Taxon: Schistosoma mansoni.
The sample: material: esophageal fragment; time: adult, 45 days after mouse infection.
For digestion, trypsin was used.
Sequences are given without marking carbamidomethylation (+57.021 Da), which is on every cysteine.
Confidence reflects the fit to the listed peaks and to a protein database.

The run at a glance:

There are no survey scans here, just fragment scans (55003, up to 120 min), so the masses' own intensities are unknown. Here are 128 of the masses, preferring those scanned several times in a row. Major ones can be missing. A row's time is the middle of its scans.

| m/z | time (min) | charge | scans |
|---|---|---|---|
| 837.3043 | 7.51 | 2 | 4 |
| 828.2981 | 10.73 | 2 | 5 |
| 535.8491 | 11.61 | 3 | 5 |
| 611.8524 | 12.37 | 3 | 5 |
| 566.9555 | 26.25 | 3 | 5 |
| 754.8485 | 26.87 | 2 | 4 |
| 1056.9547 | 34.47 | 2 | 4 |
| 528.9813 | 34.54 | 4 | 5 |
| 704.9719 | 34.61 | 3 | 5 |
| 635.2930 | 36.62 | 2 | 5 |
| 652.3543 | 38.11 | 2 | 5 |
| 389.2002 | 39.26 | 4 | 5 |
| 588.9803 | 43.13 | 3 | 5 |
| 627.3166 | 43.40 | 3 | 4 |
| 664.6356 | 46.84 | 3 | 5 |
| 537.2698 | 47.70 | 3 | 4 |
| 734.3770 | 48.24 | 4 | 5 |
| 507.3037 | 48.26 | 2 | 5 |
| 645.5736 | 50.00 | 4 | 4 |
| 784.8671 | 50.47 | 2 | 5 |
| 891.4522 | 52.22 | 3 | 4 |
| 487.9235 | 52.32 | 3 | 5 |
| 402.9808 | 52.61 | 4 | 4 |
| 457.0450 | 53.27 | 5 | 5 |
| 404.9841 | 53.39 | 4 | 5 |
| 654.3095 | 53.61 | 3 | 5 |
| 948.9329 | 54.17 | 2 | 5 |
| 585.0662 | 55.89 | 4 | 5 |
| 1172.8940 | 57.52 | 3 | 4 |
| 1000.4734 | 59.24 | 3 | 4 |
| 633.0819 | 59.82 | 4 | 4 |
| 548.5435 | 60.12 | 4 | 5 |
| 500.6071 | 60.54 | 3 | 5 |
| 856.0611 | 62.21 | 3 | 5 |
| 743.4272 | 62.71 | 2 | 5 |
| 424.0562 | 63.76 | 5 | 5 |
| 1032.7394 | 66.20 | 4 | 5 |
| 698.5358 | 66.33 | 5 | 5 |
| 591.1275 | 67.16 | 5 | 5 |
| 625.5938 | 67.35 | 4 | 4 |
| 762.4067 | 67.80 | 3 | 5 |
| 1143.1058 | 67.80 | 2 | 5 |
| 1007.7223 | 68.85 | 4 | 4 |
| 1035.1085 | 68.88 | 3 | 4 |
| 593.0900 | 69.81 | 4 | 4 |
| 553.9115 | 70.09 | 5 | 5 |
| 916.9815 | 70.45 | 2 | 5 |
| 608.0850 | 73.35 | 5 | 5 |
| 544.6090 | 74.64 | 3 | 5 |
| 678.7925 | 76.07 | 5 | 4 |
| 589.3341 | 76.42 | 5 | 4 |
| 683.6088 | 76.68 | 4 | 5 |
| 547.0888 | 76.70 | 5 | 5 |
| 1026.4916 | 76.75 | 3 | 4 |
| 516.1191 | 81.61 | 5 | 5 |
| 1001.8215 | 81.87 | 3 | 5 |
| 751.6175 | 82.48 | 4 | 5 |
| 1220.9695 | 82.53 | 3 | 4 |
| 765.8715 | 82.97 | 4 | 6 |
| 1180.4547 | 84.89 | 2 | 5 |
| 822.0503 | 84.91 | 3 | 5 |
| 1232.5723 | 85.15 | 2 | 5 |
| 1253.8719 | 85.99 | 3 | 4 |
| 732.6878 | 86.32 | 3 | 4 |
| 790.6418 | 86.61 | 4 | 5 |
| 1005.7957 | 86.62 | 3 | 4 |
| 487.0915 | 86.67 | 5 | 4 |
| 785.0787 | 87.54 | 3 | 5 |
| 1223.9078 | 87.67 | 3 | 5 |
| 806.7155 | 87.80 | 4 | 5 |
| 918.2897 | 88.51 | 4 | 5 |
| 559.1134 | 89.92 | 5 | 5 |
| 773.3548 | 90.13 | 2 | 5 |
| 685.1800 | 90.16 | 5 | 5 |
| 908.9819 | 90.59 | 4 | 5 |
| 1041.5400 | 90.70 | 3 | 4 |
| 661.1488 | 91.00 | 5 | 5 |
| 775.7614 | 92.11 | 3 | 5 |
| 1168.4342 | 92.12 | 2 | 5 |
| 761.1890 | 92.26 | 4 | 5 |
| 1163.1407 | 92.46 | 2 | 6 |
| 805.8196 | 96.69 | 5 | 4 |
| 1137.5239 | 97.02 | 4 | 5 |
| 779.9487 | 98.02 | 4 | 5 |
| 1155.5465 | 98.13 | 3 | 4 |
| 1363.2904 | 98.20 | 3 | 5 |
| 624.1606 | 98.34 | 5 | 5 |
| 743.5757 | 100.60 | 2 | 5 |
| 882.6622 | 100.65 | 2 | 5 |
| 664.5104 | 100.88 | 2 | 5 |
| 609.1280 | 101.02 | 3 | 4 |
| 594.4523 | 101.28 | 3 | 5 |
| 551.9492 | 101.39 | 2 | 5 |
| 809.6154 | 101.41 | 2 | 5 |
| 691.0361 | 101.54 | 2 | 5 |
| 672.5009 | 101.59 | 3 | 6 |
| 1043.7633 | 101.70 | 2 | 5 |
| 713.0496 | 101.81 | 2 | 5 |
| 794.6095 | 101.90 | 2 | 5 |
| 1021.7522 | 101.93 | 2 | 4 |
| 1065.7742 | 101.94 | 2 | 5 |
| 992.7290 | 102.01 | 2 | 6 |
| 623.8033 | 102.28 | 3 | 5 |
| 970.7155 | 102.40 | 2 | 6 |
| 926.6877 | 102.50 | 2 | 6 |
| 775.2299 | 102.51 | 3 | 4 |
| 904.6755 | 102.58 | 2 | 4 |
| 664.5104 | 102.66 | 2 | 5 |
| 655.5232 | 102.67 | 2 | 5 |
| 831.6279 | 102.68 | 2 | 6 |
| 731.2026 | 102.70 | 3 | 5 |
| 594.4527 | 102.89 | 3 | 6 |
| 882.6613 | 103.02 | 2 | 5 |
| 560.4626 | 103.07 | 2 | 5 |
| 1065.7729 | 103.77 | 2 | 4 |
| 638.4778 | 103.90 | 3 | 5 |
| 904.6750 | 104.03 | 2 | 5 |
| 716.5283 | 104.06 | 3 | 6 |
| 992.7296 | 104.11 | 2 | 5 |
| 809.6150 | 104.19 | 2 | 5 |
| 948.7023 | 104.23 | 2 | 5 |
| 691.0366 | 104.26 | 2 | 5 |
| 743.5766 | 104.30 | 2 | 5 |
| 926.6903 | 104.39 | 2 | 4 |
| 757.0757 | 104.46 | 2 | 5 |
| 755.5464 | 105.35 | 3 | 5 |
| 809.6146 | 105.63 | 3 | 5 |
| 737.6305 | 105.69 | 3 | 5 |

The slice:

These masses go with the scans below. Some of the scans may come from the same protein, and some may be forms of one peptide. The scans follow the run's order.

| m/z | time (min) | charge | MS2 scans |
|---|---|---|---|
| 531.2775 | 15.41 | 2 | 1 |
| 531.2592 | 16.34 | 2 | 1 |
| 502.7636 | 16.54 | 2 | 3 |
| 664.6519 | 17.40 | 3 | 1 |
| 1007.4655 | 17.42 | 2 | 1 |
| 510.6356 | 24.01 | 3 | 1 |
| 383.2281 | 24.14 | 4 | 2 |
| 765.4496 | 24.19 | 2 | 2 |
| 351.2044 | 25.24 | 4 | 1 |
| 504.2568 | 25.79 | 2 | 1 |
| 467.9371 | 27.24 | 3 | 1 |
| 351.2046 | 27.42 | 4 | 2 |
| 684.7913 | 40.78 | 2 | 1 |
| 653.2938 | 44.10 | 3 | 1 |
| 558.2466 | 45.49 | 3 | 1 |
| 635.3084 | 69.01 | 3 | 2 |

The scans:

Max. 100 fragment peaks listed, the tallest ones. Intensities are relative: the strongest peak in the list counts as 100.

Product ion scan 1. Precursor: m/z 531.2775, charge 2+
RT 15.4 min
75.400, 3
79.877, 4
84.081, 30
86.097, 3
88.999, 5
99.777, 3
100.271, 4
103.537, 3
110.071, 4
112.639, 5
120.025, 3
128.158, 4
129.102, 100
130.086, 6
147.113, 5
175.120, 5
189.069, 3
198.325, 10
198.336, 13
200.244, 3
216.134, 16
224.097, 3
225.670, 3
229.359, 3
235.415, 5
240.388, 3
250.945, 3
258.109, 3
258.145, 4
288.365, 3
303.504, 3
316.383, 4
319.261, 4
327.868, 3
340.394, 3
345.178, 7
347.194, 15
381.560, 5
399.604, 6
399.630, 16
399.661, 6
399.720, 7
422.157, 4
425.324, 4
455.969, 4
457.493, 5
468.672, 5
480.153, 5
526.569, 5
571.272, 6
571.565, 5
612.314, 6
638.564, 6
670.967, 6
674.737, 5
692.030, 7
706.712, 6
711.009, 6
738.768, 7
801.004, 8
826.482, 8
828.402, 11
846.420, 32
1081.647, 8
Peaks accounted for:
y1 +K 147.11
y3 +AE 347.19
y7 846.42
b2 +SK 216.13
b3 +E 345.18
y1-H2O 129.10
y1-NH3 130.09
y2-H2O 258.15
y7-H2O 828.40
K-NH3 immonium 84.08
L/I immonium 86.10
Top hit: SKEQLEAEK [fairly high]
Protein: Troponin t, invertebrate, putative (A0A5K4EZE2)

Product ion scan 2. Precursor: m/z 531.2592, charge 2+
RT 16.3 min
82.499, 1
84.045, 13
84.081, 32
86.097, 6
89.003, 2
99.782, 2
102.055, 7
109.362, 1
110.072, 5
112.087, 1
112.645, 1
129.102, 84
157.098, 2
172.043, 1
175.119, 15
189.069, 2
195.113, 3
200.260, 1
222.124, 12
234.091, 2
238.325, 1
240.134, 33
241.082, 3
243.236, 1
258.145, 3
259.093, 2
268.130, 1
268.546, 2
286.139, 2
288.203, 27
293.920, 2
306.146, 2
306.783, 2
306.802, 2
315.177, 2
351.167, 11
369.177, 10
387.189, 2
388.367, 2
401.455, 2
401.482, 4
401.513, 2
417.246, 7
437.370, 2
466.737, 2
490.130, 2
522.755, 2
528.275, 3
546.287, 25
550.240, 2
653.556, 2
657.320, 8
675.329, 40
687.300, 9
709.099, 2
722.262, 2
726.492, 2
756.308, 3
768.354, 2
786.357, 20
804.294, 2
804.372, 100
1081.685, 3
Peaks accounted for:
y1 +R 175.12
y2 +I 288.20
y3 +E 417.25
y4 +E 546.29
y5 +E 675.33
y6 +E 804.37
y7²⁺ +K 466.74
b2 +EK 258.15
b3 +E 387.19
y4-H2O 528.28
y5-H2O 657.32
y6-H2O 786.36
b2-H2O 240.13
b3-H2O 369.18
b6-H2O 756.31
a1 102.06
internal EE-H2O 241.08
internal EE 259.09
E-H2O immonium 84.05
K-NH3 immonium 84.08
L/I immonium 86.10
R-NH3 immonium 112.09
Top hit: EKEEEEIR [high]
Protein: Troponin t, invertebrate, putative (A0A5K4EZE2)

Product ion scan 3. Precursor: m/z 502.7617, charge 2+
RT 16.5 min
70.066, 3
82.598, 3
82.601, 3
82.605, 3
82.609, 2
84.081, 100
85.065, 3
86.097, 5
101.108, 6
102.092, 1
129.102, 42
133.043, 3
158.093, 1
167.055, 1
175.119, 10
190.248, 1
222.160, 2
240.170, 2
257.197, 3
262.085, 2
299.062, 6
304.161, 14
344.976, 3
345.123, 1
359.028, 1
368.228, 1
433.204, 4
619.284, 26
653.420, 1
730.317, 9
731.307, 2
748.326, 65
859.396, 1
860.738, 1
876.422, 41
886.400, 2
Peaks accounted for:
y1 +R 175.12
y2 +E 304.16
y3 +E 433.20
y4 +W 619.28
y5 +E 748.33
y6 +K 876.42
b2 +KK 257.20
y1-NH3 158.09
y5-H2O 730.32
y6-NH3 859.40
b2-NH3 240.17
b3-H2O 368.23
a1 101.11
K-NH3 immonium 84.08
Top hit: KKEWEER [high]
Protein: Troponin t, invertebrate, putative (A0A5K4EZE2)

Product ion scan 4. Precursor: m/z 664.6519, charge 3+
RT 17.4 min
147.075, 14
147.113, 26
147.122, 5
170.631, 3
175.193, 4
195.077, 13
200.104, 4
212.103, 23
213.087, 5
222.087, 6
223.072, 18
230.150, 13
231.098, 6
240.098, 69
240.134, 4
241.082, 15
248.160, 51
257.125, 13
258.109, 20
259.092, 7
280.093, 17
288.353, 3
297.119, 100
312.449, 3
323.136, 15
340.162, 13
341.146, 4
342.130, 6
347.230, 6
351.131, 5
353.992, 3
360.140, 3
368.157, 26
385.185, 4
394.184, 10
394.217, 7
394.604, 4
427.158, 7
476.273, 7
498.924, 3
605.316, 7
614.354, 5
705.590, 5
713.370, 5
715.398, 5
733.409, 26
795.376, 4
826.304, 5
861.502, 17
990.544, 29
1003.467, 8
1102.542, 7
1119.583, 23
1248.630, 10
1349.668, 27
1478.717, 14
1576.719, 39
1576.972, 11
Peaks accounted for:
y1 +K 147.11
y2 +T 248.16
y3 +V 347.23
y4 +E 476.27
y5 +E 605.32
y6 +K 733.41
y7 +K 861.50
y8 +E 990.54
y9 +E 1119.58
y10 +E 1248.63
y11 +T 1349.67
y12 +E 1478.72
b2 +EQ 258.11
y2-H2O 230.15
y6-H2O 715.40
y13-NH3²⁺ 795.38
b2-H2O 240.10
b2-NH3 241.08
b3-H2O 297.12
b4-H2O 368.16
internal AQ 200.10
internal ET-H2O 213.09
internal ET 231.10
internal QGA 257.13
internal EE 259.09
internal ETE-H2O 342.13
internal ETE 360.14
internal QGAQ 385.19
Top hit: EQGAQETEEEKKEEVTK [high]
Protein: Troponin t, invertebrate, putative (A0A5K4EZE2)

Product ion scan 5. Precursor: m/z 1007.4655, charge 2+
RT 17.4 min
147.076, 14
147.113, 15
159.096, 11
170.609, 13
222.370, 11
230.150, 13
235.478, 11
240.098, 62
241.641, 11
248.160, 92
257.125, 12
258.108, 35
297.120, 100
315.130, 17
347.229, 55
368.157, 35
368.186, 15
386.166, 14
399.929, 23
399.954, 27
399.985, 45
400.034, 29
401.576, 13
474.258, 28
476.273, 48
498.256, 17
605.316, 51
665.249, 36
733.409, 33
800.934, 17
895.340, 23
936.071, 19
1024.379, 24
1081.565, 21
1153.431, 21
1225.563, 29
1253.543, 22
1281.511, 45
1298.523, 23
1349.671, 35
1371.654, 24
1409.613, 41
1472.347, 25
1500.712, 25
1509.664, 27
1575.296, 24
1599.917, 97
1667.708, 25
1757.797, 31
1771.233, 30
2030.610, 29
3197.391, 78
Against scan 4, the neutral mass is about 21.98 Da heavier. Recurring here: that scan's b2, y1, y2, y3, y4, y5, y6 and y11. Moved by the same mass: that scan's y12 to 1500.71.
Peaks accounted for:
y1 +K 147.11
y2 +T 248.16
y3 +V 347.23
y4 +E 476.27
y5 +E 605.32
y6 +K 733.41
y11 1349.67
y12 +E(+21.98) 1500.71
b2 +EQ 258.11
b3 +G 315.13
b4 +A 386.17
b6 +QE(+21.98) 665.25
b8 +TE 895.34
b9 +E 1024.38
b10 +E 1153.43
b11 +K 1281.51
b12 +K 1409.61
b14 +EE 1667.71
y2-H2O 230.15
b2-H2O 240.10
b3-H2O 297.12
b4-H2O 368.16
internal QGA 257.13
Top hit: EQGAQETEEEKKEEVTK with a sodium ion in place of a proton (+21.982 Da) (unlocalised) [fairly high]
Protein: Troponin t, invertebrate, putative (A0A5K4EZE2)

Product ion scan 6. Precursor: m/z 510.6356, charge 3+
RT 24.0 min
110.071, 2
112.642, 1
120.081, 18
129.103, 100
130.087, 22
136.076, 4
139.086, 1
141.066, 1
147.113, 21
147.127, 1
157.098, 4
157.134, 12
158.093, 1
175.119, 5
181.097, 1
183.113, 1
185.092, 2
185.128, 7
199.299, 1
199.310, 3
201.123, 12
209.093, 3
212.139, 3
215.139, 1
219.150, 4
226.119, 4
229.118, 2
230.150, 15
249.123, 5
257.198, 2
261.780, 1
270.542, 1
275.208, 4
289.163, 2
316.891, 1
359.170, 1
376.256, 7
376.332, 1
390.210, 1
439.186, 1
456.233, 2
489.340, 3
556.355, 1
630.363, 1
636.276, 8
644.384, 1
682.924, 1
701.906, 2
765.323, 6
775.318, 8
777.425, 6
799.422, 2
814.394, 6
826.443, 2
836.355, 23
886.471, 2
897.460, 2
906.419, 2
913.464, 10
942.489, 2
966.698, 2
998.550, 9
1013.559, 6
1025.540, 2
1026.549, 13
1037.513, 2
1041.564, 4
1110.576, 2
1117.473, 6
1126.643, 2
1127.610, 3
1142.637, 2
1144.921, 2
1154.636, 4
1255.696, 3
Peaks accounted for:
y1 +K 147.11
y2 +K 275.21
y3 +T 376.26
y4 +I 489.34
y11²⁺ 644.38
b8 942.49
b9 +V 1041.56
b10 +I 1154.64
b11 +T 1255.70
y1-H2O 129.10
y1-NH3 130.09
y2-H2O 257.20
b2-NH3 226.12
a9 1013.56
a10 1126.64
internal PNF 359.17
internal NANR 456.23
F immonium 120.08
Top hit: KNANRPNFVITKK [high]
Protein: Troponin t, invertebrate, putative (A0A5K4EZE2)

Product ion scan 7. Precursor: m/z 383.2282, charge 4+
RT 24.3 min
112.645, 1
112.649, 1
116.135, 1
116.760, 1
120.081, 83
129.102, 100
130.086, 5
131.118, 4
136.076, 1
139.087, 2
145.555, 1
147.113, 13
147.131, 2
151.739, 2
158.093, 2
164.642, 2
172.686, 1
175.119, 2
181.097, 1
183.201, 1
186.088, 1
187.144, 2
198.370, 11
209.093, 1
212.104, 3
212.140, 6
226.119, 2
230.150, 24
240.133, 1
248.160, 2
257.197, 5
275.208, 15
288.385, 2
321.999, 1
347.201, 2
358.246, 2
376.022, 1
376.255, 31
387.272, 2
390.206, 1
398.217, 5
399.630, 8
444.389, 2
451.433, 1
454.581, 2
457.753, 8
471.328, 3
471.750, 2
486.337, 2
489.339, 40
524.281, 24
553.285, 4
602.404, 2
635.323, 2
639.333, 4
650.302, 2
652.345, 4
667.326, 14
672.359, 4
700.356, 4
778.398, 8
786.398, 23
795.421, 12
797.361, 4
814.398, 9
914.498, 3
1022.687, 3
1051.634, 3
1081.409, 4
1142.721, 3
Same neutral mass as scan 6, at another charge and at about the same time. The peaks in common include that scan's y1, y2, y3 and y4.
Peaks accounted for:
y1 +K 147.11
y2 +K 275.21
y3 +T 376.26
y4 +I 489.34
b7 795.42
b7²⁺ 398.22
b8²⁺ +F 471.75
y1-H2O 129.10
y1-NH3 130.09
y2-H2O 257.20
y3-H2O 358.25
y4-H2O 471.33
b2-NH3 226.12
b7-NH3 778.40
internal NA-CO 158.09
internal NA 186.09
internal PN 212.10
internal TK-H2O 212.14
internal TK 230.15
F immonium 120.08
Top hit: KNANRPNFVITKK [high]
Protein: Troponin t, invertebrate, putative (A0A5K4EZE2)

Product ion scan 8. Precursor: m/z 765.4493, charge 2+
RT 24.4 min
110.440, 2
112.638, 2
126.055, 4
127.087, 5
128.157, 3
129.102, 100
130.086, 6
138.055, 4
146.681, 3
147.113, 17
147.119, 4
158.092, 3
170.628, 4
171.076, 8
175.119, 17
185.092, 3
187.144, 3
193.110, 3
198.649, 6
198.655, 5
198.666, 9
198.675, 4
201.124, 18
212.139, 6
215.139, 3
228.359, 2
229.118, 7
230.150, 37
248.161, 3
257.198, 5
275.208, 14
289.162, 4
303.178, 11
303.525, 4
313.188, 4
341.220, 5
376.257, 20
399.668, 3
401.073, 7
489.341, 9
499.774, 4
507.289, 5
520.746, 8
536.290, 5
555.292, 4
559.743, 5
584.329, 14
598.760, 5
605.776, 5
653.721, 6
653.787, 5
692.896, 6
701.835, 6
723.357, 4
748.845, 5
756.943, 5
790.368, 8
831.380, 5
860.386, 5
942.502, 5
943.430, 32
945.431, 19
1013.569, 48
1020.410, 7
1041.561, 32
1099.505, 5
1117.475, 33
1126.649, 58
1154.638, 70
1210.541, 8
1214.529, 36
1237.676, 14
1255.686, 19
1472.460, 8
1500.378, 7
Same neutral mass as scan 7, at another charge and at about the same time. The peaks in common include that scan's y1, y2, y3 and y4.
Peaks accounted for:
y1 +K 147.11
y2 +K 275.21
y3 +T 376.26
y4 +I 489.34
b5 584.33
b8 +PNF 942.50
b9 +V 1041.56
b10 +I 1154.64
b11 +T 1255.69
y1-H2O 129.10
y1-NH3 130.09
y2-H2O 257.20
y12-NH3²⁺ 692.90
b11-H2O 1237.68
a9 1013.57
a10 1126.65
p-NH3²⁺ 756.94
Top hit: KNANRPNFVITKK [high]
Protein: Troponin t, invertebrate, putative (A0A5K4EZE2)

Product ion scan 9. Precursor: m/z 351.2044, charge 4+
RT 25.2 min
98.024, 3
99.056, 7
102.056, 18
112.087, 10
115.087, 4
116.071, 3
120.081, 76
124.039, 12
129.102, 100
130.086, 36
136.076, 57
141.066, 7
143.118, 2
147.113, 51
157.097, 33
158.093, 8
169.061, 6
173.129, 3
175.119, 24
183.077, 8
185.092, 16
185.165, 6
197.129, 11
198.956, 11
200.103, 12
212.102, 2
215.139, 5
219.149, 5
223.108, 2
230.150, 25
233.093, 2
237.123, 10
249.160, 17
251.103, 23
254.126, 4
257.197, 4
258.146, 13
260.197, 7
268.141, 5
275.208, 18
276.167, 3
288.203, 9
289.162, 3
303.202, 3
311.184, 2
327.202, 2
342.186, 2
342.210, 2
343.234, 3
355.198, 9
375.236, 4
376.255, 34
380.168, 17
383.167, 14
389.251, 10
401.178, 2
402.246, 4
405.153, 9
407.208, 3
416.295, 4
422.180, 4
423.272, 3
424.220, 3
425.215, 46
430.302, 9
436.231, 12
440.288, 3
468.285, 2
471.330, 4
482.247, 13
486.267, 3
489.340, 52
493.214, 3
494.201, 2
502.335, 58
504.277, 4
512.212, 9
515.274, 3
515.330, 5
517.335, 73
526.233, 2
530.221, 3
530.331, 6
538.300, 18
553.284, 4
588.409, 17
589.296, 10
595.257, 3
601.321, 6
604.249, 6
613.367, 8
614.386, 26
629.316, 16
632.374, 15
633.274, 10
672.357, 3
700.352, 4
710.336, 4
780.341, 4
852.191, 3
Compared with scan 7, this peptide measures about 128.10 Da lighter. Recurring here: that scan's y1, y2, y3 and y4.
Peaks accounted for:
y1 +K 147.11
y2 +K 275.21
y3 +T 376.26
y4 +I 489.34
y5 +V 588.41
b5 553.28
y1-H2O 129.10
y1-NH3 130.09
y2-H2O 257.20
y4-H2O 471.33
b2-NH3 169.06
b5-H2O²⁺ 268.14
a2 158.09
internal ANR 342.19
internal ITK 343.23
internal NRPN 482.25
internal RPNF 515.27
R-NH3 immonium 112.09
F immonium 120.08
Top hit: NANRPNFVITKK [high]
Protein: Troponin t, invertebrate, putative (A0A5K4EZE2)
Likely interfering peptide: ERDEELESLRK (4+), giving b3 401.18, y3 416.30, b4 530.22, y5 632.37

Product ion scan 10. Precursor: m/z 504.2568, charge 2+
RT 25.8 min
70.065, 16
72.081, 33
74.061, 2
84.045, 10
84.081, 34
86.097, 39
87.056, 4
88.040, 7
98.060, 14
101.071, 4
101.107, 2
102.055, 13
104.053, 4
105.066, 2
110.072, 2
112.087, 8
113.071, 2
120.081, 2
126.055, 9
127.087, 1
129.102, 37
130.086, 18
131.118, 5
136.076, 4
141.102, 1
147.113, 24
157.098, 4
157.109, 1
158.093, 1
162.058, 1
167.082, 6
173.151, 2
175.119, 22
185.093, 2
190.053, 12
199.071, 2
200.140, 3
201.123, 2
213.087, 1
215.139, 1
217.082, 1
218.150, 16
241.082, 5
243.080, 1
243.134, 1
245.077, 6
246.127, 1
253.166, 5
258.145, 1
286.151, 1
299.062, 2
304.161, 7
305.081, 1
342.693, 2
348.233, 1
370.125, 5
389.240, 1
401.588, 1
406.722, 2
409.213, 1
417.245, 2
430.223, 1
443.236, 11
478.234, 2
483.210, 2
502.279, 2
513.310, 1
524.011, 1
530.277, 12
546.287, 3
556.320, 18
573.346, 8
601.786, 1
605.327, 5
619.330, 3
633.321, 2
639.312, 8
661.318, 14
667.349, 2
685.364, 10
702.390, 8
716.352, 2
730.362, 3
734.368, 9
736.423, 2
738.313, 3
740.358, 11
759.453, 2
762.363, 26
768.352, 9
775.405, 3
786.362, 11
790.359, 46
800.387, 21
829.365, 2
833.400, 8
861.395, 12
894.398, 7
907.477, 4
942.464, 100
Peaks accounted for:
y1 +K 147.11
y2 +A 218.15
y4 +ME 478.23
y6 +ME 738.31
b4 530.28
b5 +M 661.32
b6 +E 790.36
b7 +A 861.40
y1-H2O 129.10
y1-NH3 130.09
y2-H2O 200.14
y2-NH3 201.12
b2-NH3 253.17
a4 502.28
a5 633.32
a6 762.36
a7 833.40
E-H2O immonium 84.05
K-NH3 immonium 84.08
L/I immonium 86.10
K immonium 101.11
E immonium 102.06
M immonium 104.05
R-NH3 immonium 112.09
Top hit: IRMEMEAK [high]
Protein: Troponin t, invertebrate, putative (A0A5K4EZE2)

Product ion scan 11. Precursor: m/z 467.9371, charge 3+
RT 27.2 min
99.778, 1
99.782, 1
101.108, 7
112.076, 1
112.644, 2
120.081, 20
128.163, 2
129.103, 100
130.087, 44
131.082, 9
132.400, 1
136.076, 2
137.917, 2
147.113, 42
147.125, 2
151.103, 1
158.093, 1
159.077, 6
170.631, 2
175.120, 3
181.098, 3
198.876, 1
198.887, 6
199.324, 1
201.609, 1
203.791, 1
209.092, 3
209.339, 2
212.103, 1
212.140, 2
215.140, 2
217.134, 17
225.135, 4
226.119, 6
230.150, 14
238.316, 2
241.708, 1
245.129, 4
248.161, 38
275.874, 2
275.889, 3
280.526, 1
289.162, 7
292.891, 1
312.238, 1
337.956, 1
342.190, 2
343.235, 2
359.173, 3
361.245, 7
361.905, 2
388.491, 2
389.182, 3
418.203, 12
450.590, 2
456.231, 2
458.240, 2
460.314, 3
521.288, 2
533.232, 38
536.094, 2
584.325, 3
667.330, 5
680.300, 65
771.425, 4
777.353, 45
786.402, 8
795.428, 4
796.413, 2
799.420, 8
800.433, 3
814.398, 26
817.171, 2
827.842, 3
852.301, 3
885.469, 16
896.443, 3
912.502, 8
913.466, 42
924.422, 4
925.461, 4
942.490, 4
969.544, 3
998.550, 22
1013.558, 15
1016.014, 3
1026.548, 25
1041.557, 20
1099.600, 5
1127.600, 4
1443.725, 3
Against scan 7, this peptide measures about 128.09 Da lighter. Shared peaks include scan 7's b7 and y1. Moved by the same mass: scan 7's y3 to 248.16 (y2 here), y4 to 361.25 (y3 here).
Peaks accounted for:
y1 +K 147.11
y2 +T 248.16
y3 +I 361.25
y4 +V 460.31
b5 584.33
b7 +PN 795.43
b8 +F 942.49
b9 +V 1041.56
b9²⁺ 521.29
y1-H2O 129.10
y1-NH3 130.09
y2-H2O 230.15
y3-H2O 343.24
b2-H2O 225.14
b2-NH3 226.12
b8-NH3 925.46
a1 101.11
a9 1013.56
internal ANR 342.19
internal PNF 359.17
internal NANR 456.23
internal PNFV 458.24
F immonium 120.08
Top hit: KNANRPNFVITK [high]
Protein: Troponin t, invertebrate, putative (A0A5K4EZE2)
Likely interfering peptide: GTPFDENR (2+), giving b2 159.08, y1 175.12, y2 289.16, y3 418.20, y4 533.23, y5 680.30, y6 777.35

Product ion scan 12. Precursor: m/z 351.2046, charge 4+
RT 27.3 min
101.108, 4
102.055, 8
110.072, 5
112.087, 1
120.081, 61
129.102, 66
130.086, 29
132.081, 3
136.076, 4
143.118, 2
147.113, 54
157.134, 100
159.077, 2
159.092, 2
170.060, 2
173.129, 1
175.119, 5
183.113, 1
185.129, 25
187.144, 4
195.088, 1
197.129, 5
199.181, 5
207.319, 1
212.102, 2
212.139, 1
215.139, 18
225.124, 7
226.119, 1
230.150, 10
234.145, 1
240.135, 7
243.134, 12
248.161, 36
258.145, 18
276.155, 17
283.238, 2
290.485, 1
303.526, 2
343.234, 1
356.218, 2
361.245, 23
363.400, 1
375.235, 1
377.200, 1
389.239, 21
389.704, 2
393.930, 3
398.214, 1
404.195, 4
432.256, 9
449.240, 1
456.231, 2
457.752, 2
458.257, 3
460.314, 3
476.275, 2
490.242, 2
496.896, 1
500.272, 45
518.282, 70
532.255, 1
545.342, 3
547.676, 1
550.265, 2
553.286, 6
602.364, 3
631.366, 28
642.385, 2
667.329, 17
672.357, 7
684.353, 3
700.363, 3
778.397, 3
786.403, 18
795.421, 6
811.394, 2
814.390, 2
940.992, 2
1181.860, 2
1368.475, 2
The same neutral mass as scan 11, in a different charge state and at about the same time. The peaks in common include scan 11's b7, y1, y2, y3 and y4.
Peaks accounted for:
y1 +K 147.11
y2 +T 248.16
y3 +I 361.25
y4 +V 460.31
b7 795.42
b7²⁺ 398.21
y1-H2O 129.10
y1-NH3 130.09
y2-H2O 230.15
y3-H2O 343.23
b2-NH3 226.12
b7-NH3 778.40
b7-NH3²⁺ 389.70
a1 101.11
internal NANR 456.23
R-NH3 immonium 112.09
F immonium 120.08
Top hit: KNANRPNFVITK [fairly high]
Protein: Troponin t, invertebrate, putative (A0A5K4EZE2)

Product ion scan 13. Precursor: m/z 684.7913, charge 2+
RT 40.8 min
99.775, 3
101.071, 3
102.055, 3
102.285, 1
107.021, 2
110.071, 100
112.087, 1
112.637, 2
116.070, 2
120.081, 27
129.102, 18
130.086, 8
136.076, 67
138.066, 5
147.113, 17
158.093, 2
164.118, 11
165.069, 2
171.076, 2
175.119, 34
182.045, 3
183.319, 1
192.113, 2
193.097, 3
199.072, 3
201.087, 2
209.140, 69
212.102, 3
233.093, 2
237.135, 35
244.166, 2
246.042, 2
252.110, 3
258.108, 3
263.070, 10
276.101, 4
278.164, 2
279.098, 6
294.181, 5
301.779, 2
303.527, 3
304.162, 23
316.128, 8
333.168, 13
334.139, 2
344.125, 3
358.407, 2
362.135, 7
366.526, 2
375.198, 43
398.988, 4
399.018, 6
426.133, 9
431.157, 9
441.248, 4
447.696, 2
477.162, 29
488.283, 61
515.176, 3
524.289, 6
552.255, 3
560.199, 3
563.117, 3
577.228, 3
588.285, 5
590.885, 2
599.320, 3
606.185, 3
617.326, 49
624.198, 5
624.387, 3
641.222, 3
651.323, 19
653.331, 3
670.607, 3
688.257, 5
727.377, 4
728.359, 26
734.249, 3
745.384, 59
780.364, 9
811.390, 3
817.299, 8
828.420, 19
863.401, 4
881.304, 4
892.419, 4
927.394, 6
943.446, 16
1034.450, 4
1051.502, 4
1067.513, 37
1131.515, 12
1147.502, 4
Peaks accounted for:
y1 +R 175.12
y2 +E 304.16
y3 +A 375.20
y4 +L 488.28
y5 +E 617.33
y6 +Q 745.38
y7 +M(+15.99) 892.42
b2 +(-17.03)-QS 199.07
b3 +Y 362.14
b4 +D 477.16
b5 +M(+15.99) 624.20
b7 +QE 881.30
y1-NH3 158.09
y5-H2O 599.32
y6-H2O 727.38
y6-NH3 728.36
y7-CH4SO 828.42
y8-CH4SO 943.45
b2-NH3 182.05
b3-H2O 344.13
b5-CH4SO 560.20
b5-H2O 606.19
b6-CH4SO 688.26
b6-H2O 734.25
b7-CH4SO 817.30
a2 171.08
a3 334.14
internal AE 201.09
internal QE 258.11
internal DM(+15.99) 263.07
internal M(+15.99)Q 276.10
internal YD 279.10
internal YDM(+15.99) 426.13
Q immonium 101.07
E immonium 102.06
R-NH3 immonium 112.09
Y immonium 136.08
Top hit: (-17.03)-QSYDM(+15.99)QELAER [high]
Protein: Troponin t, invertebrate, putative (A0A5K4EZE2)
Likely interfering peptide: HVNSNVEM(+15.99)FFK (2+), giving y1 147.11, b2 237.14, y2 294.18, y3 441.25, b5 552.26, y4 588.29, b6 651.32, b7 780.36, b8 927.39, y9 1131.52

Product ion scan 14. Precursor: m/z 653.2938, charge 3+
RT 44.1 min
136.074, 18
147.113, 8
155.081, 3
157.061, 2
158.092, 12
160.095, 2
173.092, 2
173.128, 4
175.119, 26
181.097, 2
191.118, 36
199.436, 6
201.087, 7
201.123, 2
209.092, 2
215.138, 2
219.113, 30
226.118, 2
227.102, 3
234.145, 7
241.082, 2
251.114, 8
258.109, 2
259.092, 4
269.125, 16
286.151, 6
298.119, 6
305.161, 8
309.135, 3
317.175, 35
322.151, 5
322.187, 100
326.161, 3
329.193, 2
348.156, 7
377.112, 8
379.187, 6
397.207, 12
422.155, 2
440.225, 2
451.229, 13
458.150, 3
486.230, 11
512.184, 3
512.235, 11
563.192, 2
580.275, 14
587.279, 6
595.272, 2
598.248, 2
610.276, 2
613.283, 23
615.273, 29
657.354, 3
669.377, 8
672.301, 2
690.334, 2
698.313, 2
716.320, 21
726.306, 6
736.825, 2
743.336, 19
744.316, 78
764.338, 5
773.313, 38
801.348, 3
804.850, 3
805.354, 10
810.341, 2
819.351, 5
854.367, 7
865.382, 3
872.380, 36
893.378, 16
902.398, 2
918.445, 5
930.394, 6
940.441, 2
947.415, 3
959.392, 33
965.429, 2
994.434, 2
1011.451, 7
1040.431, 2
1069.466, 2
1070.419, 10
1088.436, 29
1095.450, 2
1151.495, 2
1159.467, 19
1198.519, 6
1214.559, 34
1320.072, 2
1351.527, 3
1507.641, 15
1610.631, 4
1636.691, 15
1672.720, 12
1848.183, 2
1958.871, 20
Peaks accounted for:
y1 +R 175.12
y2 +F 322.19
y3 +E 451.23
y3²⁺ 226.12
y4 +E 580.28
y5 +Y 743.34
y6 +E 872.38
y8 +WR 1214.56
y9²⁺ +E 672.30
y10²⁺ +E 736.83
y11²⁺ +E 801.35
y12 +A 1672.72
y13³⁺ +R 610.28
b2 +ER 286.15
b4 +AE 486.23
b5 +E 615.27
b6 +E 744.32
b7 +W 930.39
b11 1507.64
b12 +E 1636.69
y1-NH3 158.09
y2-NH3 305.16
y6-H2O 854.37
y7-NH3 1011.45
b2-NH3 269.13
b5-NH3 598.25
b6-H2O 726.31
b8-NH3 1069.47
b9-NH3 1198.52
b12-NH3²⁺ 810.34
a3 329.19
a5 587.28
a6 716.32
a7 902.40
internal AE-CO 173.09
internal AE 201.09
internal EE-H2O 241.08
internal EE 259.09
internal EYE 422.16
Y immonium 136.07
Top hit: ERAEEEWREYEEFR [high]
Protein: Troponin t, invertebrate, putative (A0A5K4EZE2)

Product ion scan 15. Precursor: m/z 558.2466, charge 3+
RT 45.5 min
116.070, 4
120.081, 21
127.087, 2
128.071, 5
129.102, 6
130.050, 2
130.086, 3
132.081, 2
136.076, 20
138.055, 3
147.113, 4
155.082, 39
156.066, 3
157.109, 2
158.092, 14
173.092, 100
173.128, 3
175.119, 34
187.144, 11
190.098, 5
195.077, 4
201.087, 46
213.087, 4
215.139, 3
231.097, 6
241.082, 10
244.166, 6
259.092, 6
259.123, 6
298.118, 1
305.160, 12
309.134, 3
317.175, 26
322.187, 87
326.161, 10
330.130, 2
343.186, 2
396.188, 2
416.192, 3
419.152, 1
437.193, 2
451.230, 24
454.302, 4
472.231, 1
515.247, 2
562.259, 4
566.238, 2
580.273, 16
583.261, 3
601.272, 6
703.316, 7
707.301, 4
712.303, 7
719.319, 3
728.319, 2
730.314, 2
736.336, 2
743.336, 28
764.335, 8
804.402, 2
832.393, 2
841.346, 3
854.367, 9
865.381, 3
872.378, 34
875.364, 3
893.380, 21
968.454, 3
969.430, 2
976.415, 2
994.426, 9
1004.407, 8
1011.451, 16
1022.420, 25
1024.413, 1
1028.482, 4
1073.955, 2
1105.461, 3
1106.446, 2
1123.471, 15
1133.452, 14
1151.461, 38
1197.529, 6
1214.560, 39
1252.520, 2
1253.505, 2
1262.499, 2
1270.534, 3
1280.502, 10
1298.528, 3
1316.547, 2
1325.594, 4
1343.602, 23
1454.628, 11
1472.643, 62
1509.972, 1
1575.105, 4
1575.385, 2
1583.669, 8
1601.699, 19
Against scan 14, the neutral mass is about 285.14 Da lighter. The peaks in common include that scan's y1, y2, y3, y4, y5, y6 and y8. Moved by the same mass: scan 14's b4 to 201.09 (b2 here), b5 to 330.13 (b3 here).
Peaks accounted for:
y1 +R 175.12
y2 +F 322.19
y3 +E 451.23
y4 +E 580.27
y5 +Y 743.34
y6 +E 872.38
y7 +R 1028.48
y8 +W 1214.56
y9 +E 1343.60
y10 +E 1472.64
y11 +E 1601.70
b2 +AE 201.09
b3 +E 330.13
y1-H2O 157.11
y1-NH3 158.09
y2-NH3 305.16
y4-H2O 562.26
y6-H2O 854.37
y7-NH3 1011.45
y8-NH3 1197.53
y9-H2O 1325.59
y10-H2O 1454.63
y10-NH3²⁺ 728.32
y11-H2O 1583.67
a2 173.09
internal EE-CO 231.10
internal EE-H2O 241.08
internal EE 259.09
internal WR 343.19
internal EWR 472.23
internal EEWR 601.27
F immonium 120.08
Y immonium 136.08
Top hit: AEEEWREYEEFR [high]
Protein: Troponin t, invertebrate, putative (A0A5K4EZE2)

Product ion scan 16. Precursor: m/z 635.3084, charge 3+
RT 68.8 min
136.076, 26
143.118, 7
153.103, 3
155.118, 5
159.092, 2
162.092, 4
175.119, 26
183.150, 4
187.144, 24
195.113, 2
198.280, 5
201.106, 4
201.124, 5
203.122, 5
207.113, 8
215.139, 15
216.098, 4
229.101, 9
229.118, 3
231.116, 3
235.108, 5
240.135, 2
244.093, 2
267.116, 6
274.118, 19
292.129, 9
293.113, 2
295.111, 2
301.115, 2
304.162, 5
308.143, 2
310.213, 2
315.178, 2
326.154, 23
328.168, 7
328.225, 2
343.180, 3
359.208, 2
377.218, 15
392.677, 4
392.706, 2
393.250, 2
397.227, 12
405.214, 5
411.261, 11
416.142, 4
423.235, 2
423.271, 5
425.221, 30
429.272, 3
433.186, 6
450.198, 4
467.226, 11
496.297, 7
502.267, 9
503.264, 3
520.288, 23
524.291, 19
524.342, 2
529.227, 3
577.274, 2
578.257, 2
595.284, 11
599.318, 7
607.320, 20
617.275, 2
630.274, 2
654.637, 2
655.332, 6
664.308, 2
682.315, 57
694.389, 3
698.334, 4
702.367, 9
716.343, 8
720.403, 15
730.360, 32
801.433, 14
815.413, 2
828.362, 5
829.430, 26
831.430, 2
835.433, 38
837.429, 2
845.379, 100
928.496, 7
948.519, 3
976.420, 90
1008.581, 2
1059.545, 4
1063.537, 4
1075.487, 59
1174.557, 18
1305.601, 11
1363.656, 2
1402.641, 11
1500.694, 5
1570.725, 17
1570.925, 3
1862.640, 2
Peaks accounted for:
y1 +R 175.12
y2 +E 304.16
y3 +Y 467.23
y4 +Q 595.28
y5 +S 682.32
y6 +Y 845.38
y7 +M 976.42
y8 +V 1075.49
y9 +V 1174.56
y10 +M 1305.60
y11 +P 1402.64
b2 +FS 235.11
b3 +G 292.13
b4 +I 405.21
b5 +P 502.27
b6 +P 599.32
b7 +M 730.36
b8 +V 829.43
b9 +V 928.50
b10 +M 1059.55
y3-NH3 450.20
y4-H2O 577.27
y4-NH3 578.26
y5-H2O 664.31
b3-H2O 274.12
a2 207.11
a4 377.22
a7 702.37
a8 801.43
internal PP 195.11
internal PM-CO 201.11
internal MV-CO 203.12
internal SQ 216.10
internal PM 229.10
internal MV 231.12
internal MY-CO 267.12
internal YE 293.11
internal MY 295.11
internal PPM 326.15
internal PMV 328.17
internal PPMV 425.22
internal PPMVV 524.29
internal PPMVVM 655.33
Y immonium 136.08
Top hit: FSGIPPMVVMYSQYER [high]
Protein: Troponin t, invertebrate, putative (A0A5K4EZE2)
Likely interfering peptide: TLITIGDQDIDLSPTFR (3+), giving b2 215.14, b3 328.23, y3 423.24, b4 429.27, y4 520.29, y5 607.32, y6 720.40, y7 835.43, y8 948.52, y9 1063.54, y12 1363.66

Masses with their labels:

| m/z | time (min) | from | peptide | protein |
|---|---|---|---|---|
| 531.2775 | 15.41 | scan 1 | SKEQLEAEK | Troponin t, invertebrate, putative (A0A5K4EZE2) |
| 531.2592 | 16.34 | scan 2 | EKEEEEIR | Troponin t, invertebrate, putative (A0A5K4EZE2) |
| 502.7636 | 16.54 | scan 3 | KKEWEER | Troponin t, invertebrate, putative (A0A5K4EZE2) |
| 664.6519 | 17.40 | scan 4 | EQGAQETEEEKKEEVTK | Troponin t, invertebrate, putative (A0A5K4EZE2) |
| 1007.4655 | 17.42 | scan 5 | EQGAQETEEEKKEEVTK with a sodium ion in place of a proton (+21.982 Da); the site is not settled | Troponin t, invertebrate, putative (A0A5K4EZE2) |
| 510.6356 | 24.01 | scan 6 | KNANRPNFVITKK | Troponin t, invertebrate, putative (A0A5K4EZE2) |
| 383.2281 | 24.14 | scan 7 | KNANRPNFVITKK | Troponin t, invertebrate, putative (A0A5K4EZE2) |
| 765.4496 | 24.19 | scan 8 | KNANRPNFVITKK | Troponin t, invertebrate, putative (A0A5K4EZE2) |
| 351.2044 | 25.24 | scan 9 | NANRPNFVITKK | Troponin t, invertebrate, putative (A0A5K4EZE2) |
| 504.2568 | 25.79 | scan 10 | IRMEMEAK | Troponin t, invertebrate, putative (A0A5K4EZE2) |
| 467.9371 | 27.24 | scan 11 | KNANRPNFVITK | Troponin t, invertebrate, putative (A0A5K4EZE2) |
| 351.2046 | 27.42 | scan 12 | KNANRPNFVITK | Troponin t, invertebrate, putative (A0A5K4EZE2) |
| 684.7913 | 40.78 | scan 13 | (-17.03)-QSYDM(+15.99)QELAER | Troponin t, invertebrate, putative (A0A5K4EZE2) |
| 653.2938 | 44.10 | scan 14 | ERAEEEWREYEEFR | Troponin t, invertebrate, putative (A0A5K4EZE2) |
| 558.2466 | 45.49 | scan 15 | AEEEWREYEEFR | Troponin t, invertebrate, putative (A0A5K4EZE2) |
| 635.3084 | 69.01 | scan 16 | FSGIPPMVVMYSQYER | Troponin t, invertebrate, putative (A0A5K4EZE2) |

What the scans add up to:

- Scans 1, 2, 3, 4, 5, 6, 7, 8, 9, 10, 11, 12, 13, 14, 15 and 16: 12 peptides of Troponin t, invertebrate, putative (A0A5K4EZE2). These scans cover residues 30-37, 41-54, 59-66, 123-168, 217-227 and 251-266 of its 329 residues.